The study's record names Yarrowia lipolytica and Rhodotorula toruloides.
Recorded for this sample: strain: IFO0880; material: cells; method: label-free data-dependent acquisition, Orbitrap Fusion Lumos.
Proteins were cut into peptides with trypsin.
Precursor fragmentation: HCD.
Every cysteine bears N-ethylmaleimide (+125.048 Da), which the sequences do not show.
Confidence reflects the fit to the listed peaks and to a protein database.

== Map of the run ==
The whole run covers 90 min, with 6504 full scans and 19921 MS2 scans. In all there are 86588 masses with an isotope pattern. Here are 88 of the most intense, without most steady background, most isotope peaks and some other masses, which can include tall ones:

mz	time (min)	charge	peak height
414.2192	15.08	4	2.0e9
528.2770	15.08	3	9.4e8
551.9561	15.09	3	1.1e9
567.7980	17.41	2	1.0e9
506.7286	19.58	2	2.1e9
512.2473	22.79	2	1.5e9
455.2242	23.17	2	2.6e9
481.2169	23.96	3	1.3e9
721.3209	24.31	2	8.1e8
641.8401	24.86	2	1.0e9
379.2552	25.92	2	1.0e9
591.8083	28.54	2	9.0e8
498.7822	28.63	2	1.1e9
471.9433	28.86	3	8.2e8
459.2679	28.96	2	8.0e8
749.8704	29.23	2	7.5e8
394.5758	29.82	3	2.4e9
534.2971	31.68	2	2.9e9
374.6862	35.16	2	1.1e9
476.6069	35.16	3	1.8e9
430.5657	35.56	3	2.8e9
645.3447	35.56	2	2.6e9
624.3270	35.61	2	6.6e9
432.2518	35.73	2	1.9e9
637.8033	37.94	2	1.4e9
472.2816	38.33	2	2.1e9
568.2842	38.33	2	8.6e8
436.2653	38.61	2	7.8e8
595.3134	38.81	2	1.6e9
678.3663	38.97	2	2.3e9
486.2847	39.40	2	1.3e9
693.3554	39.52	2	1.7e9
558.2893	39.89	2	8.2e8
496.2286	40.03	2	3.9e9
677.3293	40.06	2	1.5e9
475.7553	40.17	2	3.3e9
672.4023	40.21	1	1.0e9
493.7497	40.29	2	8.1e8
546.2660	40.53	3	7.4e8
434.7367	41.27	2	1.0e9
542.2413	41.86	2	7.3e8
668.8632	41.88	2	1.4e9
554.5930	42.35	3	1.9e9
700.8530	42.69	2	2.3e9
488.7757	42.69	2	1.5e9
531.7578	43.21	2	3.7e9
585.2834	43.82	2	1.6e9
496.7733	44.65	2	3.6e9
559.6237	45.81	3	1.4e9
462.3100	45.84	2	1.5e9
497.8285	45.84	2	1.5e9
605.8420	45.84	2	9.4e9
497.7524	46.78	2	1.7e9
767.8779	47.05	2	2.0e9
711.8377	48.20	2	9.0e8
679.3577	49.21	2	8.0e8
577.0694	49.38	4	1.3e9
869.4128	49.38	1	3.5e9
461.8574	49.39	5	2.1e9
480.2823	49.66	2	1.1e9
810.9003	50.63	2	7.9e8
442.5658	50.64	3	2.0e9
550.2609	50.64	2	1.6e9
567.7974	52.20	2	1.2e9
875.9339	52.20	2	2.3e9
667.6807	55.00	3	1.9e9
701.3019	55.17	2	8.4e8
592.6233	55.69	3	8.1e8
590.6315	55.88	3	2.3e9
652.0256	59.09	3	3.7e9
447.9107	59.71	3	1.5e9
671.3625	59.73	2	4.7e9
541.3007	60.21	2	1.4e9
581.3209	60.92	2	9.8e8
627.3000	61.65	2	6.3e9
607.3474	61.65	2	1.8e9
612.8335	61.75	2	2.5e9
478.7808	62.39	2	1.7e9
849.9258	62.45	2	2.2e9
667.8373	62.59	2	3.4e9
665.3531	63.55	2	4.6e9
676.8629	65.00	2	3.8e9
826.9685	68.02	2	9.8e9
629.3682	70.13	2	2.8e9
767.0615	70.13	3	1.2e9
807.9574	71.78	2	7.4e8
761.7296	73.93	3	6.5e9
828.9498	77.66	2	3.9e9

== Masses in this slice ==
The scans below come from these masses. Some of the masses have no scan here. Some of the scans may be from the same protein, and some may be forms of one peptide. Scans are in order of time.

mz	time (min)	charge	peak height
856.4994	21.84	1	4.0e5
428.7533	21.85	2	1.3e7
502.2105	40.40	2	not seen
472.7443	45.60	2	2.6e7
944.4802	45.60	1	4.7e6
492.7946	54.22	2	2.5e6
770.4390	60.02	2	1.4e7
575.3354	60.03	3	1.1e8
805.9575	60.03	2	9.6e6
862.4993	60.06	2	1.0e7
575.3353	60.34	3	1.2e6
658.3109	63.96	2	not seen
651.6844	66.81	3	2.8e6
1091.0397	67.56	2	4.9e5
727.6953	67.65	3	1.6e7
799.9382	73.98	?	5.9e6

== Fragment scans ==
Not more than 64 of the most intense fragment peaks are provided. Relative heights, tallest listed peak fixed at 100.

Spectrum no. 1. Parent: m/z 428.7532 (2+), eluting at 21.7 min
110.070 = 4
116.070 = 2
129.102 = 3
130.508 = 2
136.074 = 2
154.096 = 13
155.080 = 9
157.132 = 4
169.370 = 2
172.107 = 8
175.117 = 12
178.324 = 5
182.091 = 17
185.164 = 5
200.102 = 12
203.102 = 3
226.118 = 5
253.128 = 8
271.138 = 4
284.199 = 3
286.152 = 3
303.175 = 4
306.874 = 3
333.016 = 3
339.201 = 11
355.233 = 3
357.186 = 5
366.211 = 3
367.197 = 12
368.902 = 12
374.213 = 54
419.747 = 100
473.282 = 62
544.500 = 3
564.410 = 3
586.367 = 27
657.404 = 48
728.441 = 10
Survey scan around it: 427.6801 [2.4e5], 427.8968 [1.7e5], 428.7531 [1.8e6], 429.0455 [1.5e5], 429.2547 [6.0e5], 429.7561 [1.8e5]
Peaks accounted for: 172.107 a(2), 175.117 y(1), 182.091 b(2)-H2O, 200.102 b(2), 253.128 b(3)-H2O, 271.138 b(3), 286.152 y(2)-NH3, 303.175 y(2), 355.233 int. AALV, 357.186 y(3)-NH3, 366.211 b(4)-H2O, 367.197 b(4)-NH3, 374.213 y(3), 419.747 precursor-H2O++, 473.282 y(4), 586.367 y(5), 657.404 y(6), 728.441 y(7)
Candidates:
1. QAALVAQR 0.99

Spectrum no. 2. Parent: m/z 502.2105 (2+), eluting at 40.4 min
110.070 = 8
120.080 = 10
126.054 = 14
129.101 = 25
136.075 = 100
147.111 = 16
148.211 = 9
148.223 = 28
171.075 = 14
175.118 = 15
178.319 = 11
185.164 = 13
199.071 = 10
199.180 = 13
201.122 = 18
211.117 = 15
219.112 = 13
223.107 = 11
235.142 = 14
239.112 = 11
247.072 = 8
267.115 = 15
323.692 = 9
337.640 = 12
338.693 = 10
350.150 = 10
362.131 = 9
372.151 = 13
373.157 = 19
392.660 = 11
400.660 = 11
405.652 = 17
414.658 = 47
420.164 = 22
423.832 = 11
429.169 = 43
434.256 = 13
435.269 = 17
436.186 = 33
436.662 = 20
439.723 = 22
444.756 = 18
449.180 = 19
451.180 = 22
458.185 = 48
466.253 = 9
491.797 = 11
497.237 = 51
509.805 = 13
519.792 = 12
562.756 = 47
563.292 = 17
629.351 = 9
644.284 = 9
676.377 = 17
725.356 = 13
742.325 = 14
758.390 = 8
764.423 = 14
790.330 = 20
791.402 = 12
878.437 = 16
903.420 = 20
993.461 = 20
Peaks accounted for: no ion series assigned
Candidates: no confident match

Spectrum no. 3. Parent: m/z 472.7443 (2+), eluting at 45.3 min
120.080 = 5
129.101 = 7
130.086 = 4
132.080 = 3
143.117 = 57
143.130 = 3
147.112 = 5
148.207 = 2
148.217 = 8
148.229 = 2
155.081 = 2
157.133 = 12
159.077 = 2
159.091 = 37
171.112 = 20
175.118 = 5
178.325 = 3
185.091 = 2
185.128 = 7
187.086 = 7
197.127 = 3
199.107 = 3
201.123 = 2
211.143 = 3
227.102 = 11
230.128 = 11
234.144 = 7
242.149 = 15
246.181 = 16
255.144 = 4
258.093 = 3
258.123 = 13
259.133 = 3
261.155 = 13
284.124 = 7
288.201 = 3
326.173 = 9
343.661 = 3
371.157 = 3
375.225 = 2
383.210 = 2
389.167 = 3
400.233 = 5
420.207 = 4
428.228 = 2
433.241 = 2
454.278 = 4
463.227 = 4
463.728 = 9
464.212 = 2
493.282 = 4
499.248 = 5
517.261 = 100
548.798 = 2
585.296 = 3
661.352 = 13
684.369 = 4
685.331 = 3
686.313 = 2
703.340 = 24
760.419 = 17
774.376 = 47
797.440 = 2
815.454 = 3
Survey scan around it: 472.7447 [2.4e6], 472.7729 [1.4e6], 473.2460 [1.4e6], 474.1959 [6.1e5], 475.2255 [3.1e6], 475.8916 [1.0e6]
Peaks accounted for: 129.101 y(1)-H2O, 130.086 y(1)-NH3, 143.117 a(2), 147.112 y(1), 155.081 int. PG, 157.133 int. IA-CO, 159.091 imm. W, 171.112 b(2), 185.128 int. IA, 230.128 int. AW-CO, 234.144 y(2), 242.149 b(3), 258.123 int. AW, 259.133 y(5)++, 284.124 int. PGE, 343.661 y(6)-NH3++, 371.157 int. PGES, 400.233 a(4), 420.207 y(4), 428.228 b(4), 499.248 y(5)-H2O, 517.261 y(5), 685.331 y(6)-H2O, 686.313 y(6)-NH3, 703.340 y(6), 774.376 y(7)
Candidates:
1. GIAWPGESK 0.99

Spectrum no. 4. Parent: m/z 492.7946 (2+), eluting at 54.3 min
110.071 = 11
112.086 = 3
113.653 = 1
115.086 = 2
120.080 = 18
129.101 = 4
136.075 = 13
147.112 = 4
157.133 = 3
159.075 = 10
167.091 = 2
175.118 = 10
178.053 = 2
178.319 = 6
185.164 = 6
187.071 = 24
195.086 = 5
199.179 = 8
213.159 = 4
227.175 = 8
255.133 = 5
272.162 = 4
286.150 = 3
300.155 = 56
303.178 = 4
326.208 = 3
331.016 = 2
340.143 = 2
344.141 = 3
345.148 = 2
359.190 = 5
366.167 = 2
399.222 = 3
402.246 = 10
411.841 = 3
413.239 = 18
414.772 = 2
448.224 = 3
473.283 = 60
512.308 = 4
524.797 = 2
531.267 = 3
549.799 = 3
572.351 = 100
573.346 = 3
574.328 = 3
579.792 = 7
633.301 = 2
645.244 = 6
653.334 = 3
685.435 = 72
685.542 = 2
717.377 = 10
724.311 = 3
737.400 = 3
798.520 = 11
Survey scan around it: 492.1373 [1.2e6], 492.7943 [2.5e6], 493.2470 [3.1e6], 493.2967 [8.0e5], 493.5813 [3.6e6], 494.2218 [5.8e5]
Peaks accounted for: 112.086 imm. R-NH3, 159.075 a(2), 175.118 y(1), 185.164 int. LV-CO, 187.071 b(2), 199.179 int. LL-CO, 213.159 int. LV, 227.175 int. LL, 272.162 a(3), 286.150 y(2)-NH3, 300.155 b(3), 303.178 y(2), 402.246 y(3), 413.239 b(4), 473.283 y(4), 512.308 b(5), 572.351 y(5), 685.435 y(6), 798.520 y(7)
Candidates:
1. DALLVAVQR 0.99

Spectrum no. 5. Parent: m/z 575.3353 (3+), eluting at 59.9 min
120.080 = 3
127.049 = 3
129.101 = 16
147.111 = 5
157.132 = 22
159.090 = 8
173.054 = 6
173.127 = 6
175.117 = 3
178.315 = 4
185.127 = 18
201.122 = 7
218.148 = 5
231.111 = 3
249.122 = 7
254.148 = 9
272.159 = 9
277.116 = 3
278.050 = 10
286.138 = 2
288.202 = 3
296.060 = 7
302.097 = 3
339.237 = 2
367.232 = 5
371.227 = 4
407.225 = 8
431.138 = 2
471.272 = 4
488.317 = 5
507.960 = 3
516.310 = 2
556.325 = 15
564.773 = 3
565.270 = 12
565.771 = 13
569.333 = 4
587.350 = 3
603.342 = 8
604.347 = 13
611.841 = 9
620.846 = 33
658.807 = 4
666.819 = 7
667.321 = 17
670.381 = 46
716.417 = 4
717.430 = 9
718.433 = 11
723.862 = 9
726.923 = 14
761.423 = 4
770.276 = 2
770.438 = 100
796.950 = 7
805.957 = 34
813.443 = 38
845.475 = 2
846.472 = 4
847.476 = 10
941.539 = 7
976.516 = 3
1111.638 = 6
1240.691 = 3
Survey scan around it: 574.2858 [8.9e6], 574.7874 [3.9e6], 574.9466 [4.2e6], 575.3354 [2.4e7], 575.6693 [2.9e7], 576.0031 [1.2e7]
Peaks accounted for: 129.101 y(1)-H2O, 147.111 y(1), 157.132 a(2), 185.127 b(2), 201.122 y(2)-NH3, 218.148 y(2), 254.148 b(3)-H2O, 272.159 b(3), 286.138 int. VEG, 339.237 int. LKP, 367.232 b(4)-H2O, 371.227 y(4)-NH3, 407.225 y(9)++, 471.272 y(10)++, 516.310 y(6), 556.325 y(12)++, 569.333 b(11)++, 587.350 y(7), 611.841 y(13)-H2O++, 620.846 y(13)++, 670.381 b(7), 726.923 y(15)++, 770.438 y(16)++, 796.950 y(17)-H2O++, 805.957 y(17)++, 813.443 y(9), 941.539 y(10), 1111.638 y(12), 1240.691 y(13)
Candidates:
1. LASLVEGLKPEAGAGLAK 0.99
Probable second peptide in the scan: GDEELDSLIR, charge 2, m/z 573.78; its peaks: 173.054 b(2), 175.117 y(1), 288.202 y(2), 302.097 b(3), 431.138 b(4), 488.317 y(4), 603.342 y(5), 845.475 y(7)

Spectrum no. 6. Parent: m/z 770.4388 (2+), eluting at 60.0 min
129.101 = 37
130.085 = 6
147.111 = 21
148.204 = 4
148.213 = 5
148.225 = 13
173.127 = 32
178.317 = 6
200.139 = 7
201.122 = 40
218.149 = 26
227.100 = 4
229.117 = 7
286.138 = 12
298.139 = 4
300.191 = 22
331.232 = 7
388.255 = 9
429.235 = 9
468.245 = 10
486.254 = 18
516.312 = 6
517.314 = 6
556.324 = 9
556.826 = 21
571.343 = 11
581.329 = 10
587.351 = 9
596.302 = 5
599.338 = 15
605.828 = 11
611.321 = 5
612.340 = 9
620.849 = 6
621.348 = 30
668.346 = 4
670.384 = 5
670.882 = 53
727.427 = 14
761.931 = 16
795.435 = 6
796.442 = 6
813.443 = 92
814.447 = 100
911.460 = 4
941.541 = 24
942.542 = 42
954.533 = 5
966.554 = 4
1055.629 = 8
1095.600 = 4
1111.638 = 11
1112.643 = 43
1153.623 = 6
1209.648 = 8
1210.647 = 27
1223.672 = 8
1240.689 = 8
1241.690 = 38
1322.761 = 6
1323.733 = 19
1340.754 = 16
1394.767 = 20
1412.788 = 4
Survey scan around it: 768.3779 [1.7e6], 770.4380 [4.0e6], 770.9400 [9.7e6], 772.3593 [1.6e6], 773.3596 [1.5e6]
Relative to scan 5, the neutral mass is about 184.12 Da lighter. The two peak together, so the shorter may have broken off the longer in the ion source. Shared peaks include that scan's y(6), y(7), y(9), y(10), y(12), y(12)++, y(13) and y(13)++. Shifted by that mass: scan 5's b(7) to 486.254 (b(5) here).
Peaks accounted for: 129.101 y(1)-H2O, 130.085 y(1)-NH3, 147.111 y(1), 173.127 a(2), 200.139 y(2)-H2O, 201.122 b(2), 218.149 y(2), 227.100 int. PE, 229.117 int. VE, 286.138 int. VEG, 298.139 int. PEA, 300.191 b(3), 331.232 y(3), 388.255 y(4), 429.235 b(4), 468.245 b(5)-H2O, 486.254 b(5), 516.312 y(6), 556.324 y(12)++, 571.343 a(6), 581.329 b(6)-H2O, 587.351 y(7), 599.338 b(6), 612.340 y(13)-NH3++, 620.849 y(13)++, 670.384 y(14)++, 727.427 b(7), 761.931 precursor-NH3++, 795.435 y(9)-H2O, 796.442 y(9)-H2O iso1, 813.443 y(9), 941.541 y(10), 1111.638 y(12), 1209.648 b(13), 1223.672 y(13)-NH3, 1240.689 y(13)
Candidates:
1. SLVEGLKPEAGAGLAK 0.99

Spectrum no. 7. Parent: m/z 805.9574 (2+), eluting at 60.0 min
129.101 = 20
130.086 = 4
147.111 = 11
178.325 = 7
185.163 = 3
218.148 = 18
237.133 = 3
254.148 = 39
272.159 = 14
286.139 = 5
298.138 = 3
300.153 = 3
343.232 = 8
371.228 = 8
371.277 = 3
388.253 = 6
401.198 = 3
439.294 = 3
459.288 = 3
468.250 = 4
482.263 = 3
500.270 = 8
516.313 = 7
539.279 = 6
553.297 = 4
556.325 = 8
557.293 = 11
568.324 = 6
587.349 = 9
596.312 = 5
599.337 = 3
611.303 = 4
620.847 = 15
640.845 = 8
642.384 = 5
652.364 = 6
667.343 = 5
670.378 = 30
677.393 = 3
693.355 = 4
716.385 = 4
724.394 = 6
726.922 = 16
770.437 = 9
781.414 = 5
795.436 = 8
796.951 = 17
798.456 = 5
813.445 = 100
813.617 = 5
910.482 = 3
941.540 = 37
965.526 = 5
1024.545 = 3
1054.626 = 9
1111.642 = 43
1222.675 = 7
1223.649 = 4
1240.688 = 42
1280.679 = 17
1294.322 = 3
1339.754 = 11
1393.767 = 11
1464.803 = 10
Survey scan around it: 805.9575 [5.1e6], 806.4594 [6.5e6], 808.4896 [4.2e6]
Against scan 6, this peptide measures about 71.04 Da heavier. The two peak together, so the shorter may have broken off the longer in the ion source. Shared peaks include that scan's y(6), y(7), y(9), y(10), y(12), y(12)++, y(13) and y(13)++. Shifted by that mass: scan 6's b(2) to 272.159 (b(3) here), b(3) to 371.228 (b(4) here), b(4) to 500.270 (b(5) here), b(5) to 557.293 (b(6) here), b(6) to 670.378 (b(7) here).
Peaks accounted for: 129.101 y(1)-H2O, 130.086 y(1)-NH3, 147.111 y(1), 218.148 y(2), 254.148 b(3)-H2O, 272.159 b(3), 286.139 int. VEG, 298.138 int. PEA, 300.153 int. EGL, 343.232 a(4), 371.228 b(4), 388.253 y(4), 459.288 y(5), 482.263 b(5)-H2O, 500.270 b(5), 516.313 y(6), 539.279 b(6)-H2O, 556.325 y(12)++, 557.293 b(6), 587.349 y(7), 620.847 y(13)++, 640.845 b(14)++, 642.384 a(7), 652.364 b(7)-H2O, 670.378 b(7), 716.385 y(8), 724.394 b(16)-NH3++, 726.922 y(15)++, 770.437 y(16)++, 795.436 y(9)-H2O, 796.951 precursor-H2O++, 813.445 y(9), 941.540 y(10), 1054.626 y(11), 1111.642 y(12), 1222.675 y(13)-H2O, 1223.649 b(13), 1240.688 y(13), 1280.679 b(14), 1339.754 y(14), 1393.767 b(15), 1464.803 b(16)
Candidates:
1. ASLVEGLKPEAGAGLAK 0.99

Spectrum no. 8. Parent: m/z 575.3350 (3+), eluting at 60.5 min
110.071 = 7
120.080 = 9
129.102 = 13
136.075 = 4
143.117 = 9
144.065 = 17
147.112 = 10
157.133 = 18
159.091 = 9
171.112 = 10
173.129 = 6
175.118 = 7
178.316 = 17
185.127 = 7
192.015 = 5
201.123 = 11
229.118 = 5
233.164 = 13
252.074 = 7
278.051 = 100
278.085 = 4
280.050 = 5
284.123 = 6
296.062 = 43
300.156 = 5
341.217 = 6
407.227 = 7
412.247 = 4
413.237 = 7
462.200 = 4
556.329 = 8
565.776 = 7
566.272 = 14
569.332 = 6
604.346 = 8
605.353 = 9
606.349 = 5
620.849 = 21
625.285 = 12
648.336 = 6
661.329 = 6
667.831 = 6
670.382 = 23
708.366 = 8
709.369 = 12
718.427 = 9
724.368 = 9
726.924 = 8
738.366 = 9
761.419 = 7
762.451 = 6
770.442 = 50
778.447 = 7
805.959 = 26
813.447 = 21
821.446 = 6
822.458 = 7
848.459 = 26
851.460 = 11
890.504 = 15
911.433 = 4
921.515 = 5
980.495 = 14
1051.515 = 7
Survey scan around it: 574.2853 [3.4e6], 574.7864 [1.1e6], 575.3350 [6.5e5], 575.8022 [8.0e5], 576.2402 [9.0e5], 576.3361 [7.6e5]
Same precursor as scan 5. The peaks in common include scan 5's y(1), y(9), y(9)++, y(12)++, y(13)++, y(15)++, y(16)++ and y(17)++.
Peaks accounted for: 129.102 y(1)-H2O, 147.112 y(1), 157.133 a(2), 185.127 b(2), 201.123 y(2)-NH3, 300.156 int. EGL, 407.227 y(9)++, 556.329 y(12)++, 569.332 b(11)++, 620.849 y(13)++, 670.382 b(7), 726.924 y(15)++, 770.442 y(16)++, 805.959 y(17)++, 813.447 y(9)
Candidates:
1. LASLVEGLKPEAGAGLAK 0.99

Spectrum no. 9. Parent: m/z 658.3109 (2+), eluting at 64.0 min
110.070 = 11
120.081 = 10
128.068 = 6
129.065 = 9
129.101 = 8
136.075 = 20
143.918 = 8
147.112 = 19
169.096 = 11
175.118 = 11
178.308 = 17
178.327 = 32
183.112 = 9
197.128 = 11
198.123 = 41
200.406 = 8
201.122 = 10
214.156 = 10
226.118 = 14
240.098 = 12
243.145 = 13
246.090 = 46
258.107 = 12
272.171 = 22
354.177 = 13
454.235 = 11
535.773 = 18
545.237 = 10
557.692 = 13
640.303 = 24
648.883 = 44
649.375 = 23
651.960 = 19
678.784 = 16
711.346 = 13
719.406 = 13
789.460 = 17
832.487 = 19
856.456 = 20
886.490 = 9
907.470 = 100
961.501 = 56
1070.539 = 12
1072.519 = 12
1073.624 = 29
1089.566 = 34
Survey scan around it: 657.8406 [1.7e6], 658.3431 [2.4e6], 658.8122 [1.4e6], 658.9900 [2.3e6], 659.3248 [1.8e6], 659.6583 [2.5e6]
Peaks accounted for: 120.081 imm. F, 129.101 y(1)-H2O, 136.075 imm. Y, 147.112 y(1), 246.090 b(2), 454.235 y(9)++, 535.773 y(10)++, 640.303 y(6), 711.346 y(7), 907.470 y(9), 1070.539 y(10)
Candidates:
1. MNYPVAMFGGTK 0.80

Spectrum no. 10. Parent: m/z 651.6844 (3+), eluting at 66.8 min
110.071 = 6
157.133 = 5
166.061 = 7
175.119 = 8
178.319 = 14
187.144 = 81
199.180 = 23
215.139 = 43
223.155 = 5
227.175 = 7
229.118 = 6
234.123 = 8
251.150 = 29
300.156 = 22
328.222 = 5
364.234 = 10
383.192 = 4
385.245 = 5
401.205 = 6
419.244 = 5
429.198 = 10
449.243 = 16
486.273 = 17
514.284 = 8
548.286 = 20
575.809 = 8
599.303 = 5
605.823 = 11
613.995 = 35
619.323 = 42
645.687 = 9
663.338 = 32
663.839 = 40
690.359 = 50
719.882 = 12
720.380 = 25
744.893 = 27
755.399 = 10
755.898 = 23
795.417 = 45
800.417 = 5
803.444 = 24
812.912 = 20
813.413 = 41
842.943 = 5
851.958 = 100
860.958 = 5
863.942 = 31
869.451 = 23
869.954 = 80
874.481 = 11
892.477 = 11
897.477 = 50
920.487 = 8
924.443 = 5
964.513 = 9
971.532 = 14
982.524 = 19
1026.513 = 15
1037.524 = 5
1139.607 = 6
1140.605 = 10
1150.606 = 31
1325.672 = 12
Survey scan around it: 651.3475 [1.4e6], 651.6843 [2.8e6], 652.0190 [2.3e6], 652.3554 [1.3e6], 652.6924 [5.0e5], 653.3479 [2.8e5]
Peaks accounted for: 110.071 imm. H, 175.119 y(1), 199.180 a(2), 227.175 b(2), 419.244 y(3), 486.273 y(9)++, 548.286 y(4), 575.809 b(11)++, 613.995 y(17)+++, 619.323 y(5), 645.687 precursor-H2O+++, 690.359 y(6), 803.444 y(7), 863.942 y(16)++, 874.481 y(8), 920.487 y(17)++, 964.513 b(9)-H2O, 971.532 y(9), 982.524 b(9), 1150.606 b(11)
Candidates:
1. LISTLHESTPALAAEMIR 0.98

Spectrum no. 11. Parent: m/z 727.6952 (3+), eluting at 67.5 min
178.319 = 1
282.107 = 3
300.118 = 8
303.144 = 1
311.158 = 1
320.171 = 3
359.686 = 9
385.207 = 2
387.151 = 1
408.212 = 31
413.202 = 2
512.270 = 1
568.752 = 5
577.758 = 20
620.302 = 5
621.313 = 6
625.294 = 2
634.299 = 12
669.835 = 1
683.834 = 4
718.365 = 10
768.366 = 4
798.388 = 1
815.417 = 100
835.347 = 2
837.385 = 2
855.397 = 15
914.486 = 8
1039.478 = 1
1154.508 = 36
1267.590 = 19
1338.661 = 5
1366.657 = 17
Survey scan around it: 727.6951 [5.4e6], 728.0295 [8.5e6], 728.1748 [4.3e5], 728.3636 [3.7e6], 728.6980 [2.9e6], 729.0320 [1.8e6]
Peaks accounted for: 282.107 int. PSD-H2O, 300.118 int. PSD, 303.144 b(2)-NH3, 311.158 y(4)++, 320.171 b(2), 359.686 y(5)++, 387.151 int. SPSD, 408.212 y(6)++, 413.202 int. PSDI, 512.270 int. PSDIV, 568.752 b(10)-H2O++, 577.758 b(10)++, 621.313 y(4), 625.294 b(11)-H2O++, 634.299 b(11)++, 683.834 b(12)++, 718.365 y(5), 768.366 b(6), 798.388 y(6)-NH3, 815.417 y(6), 837.385 b(7)-H2O, 855.397 b(7), 914.486 y(7), 1039.478 b(9), 1154.508 b(10), 1267.590 b(11), 1338.661 a(12), 1366.657 b(12)
Candidates:
1. YRPTSYSPSDIVPPPYWR 0.99

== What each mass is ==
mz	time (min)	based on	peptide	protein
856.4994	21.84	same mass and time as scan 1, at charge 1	QAALVAQR	BY PROTMAP: gi|630343015|ref|XP_007860808.1| ANTH-domain-containing protein [Gloeophyllum trabeum ATCC 11539] gi|521730305|gb|EPQ60388.1| ANTH-domain-containing protein [Gloeophyllum trabeum ATCC 1... (A0A0K3CEC7)
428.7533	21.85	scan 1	QAALVAQR	BY PROTMAP: gi|630343015|ref|XP_007860808.1| ANTH-domain-containing protein [Gloeophyllum trabeum ATCC 11539] gi|521730305|gb|EPQ60388.1| ANTH-domain-containing protein [Gloeophyllum trabeum ATCC 1... (A0A0K3CEC7)
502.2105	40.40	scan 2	unknown	-
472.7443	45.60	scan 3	GIAWPGESK	BY PROTMAP: gi|647395795|emb|CDR37501.1| RHTO0S02e15654g1_1 [Rhodosporidium toruloides] (A0A0K3CA29)
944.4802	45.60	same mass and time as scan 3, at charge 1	GIAWPGESK	BY PROTMAP: gi|647395795|emb|CDR37501.1| RHTO0S02e15654g1_1 [Rhodosporidium toruloides] (A0A0K3CA29)
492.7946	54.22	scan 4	DALLVAVQR	non-specific serine/threonine protein kinase (A0A0K3CJT9)
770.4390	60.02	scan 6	SLVEGLKPEAGAGLAK	BY PROTMAP: gi|630343015|ref|XP_007860808.1| ANTH-domain-containing protein [Gloeophyllum trabeum ATCC 11539] gi|521730305|gb|EPQ60388.1| ANTH-domain-containing protein [Gloeophyllum trabeum ATCC 1... (A0A0K3CEC7)
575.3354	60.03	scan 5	LASLVEGLKPEAGAGLAK	BY PROTMAP: gi|630343015|ref|XP_007860808.1| ANTH-domain-containing protein [Gloeophyllum trabeum ATCC 11539] gi|521730305|gb|EPQ60388.1| ANTH-domain-containing protein [Gloeophyllum trabeum ATCC 1... (A0A0K3CEC7)
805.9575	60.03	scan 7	ASLVEGLKPEAGAGLAK	BY PROTMAP: gi|630343015|ref|XP_007860808.1| ANTH-domain-containing protein [Gloeophyllum trabeum ATCC 11539] gi|521730305|gb|EPQ60388.1| ANTH-domain-containing protein [Gloeophyllum trabeum ATCC 1... (A0A0K3CEC7)
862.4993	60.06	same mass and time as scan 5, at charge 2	LASLVEGLKPEAGAGLAK	BY PROTMAP: gi|630343015|ref|XP_007860808.1| ANTH-domain-containing protein [Gloeophyllum trabeum ATCC 11539] gi|521730305|gb|EPQ60388.1| ANTH-domain-containing protein [Gloeophyllum trabeum ATCC 1... (A0A0K3CEC7)
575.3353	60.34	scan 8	LASLVEGLKPEAGAGLAK	BY PROTMAP: gi|630343015|ref|XP_007860808.1| ANTH-domain-containing protein [Gloeophyllum trabeum ATCC 11539] gi|521730305|gb|EPQ60388.1| ANTH-domain-containing protein [Gloeophyllum trabeum ATCC 1... (A0A0K3CEC7)
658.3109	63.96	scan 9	MNYPVAMFGGTK (uncertain)	BY PROTMAP: gi|647395795|emb|CDR37501.1| RHTO0S02e15654g1_1 [Rhodosporidium toruloides] (A0A0K3CA29), if the peptide is right
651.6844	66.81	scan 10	LISTLHESTPALAAEMIR	non-specific serine/threonine protein kinase (A0A0K3CJT9)
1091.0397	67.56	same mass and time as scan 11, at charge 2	YRPTSYSPSDIVPPPYWR	BY PROTMAP: gi|647395795|emb|CDR37501.1| RHTO0S02e15654g1_1 [Rhodosporidium toruloides] (A0A0K3CA29)
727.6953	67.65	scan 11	YRPTSYSPSDIVPPPYWR	BY PROTMAP: gi|647395795|emb|CDR37501.1| RHTO0S02e15654g1_1 [Rhodosporidium toruloides] (A0A0K3CA29)
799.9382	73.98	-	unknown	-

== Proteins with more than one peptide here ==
- Scans 1, 5, 6, 7 and 8: 4 peptides of BY PROTMAP: gi|630343015|ref|XP_007860808.1| ANTH-domain-containing protein [Gloeophyllum trabeum ATCC 11539] gi|521730305|gb|EPQ60388.1| ANTH-domain-containing protein [Gloeophyllum trabeum ATCC 1... (FGENESH: predicted gene_5.306, A0A0K3CEC7). These scans cover residues 339-346 and 815-832 of its 1073 residues.
- Scans 3 and 11: 2 peptides of BY PROTMAP: gi|647395795|emb|CDR37501.1| RHTO0S02e15654g1_1 [Rhodosporidium toruloides] (FGENESH: predicted gene_5.15, A0A0K3CA29). These scans cover residues 238-246 and 248-265 of its 392 residues. Scan 9 may belong here too.
- Scans 4 and 10: 2 peptides of non-specific serine/threonine protein kinase (FGENESH: predicted gene_9.405, A0A0K3CJT9). These scans cover residues 669-686 and 790-798 of its 2634 residues.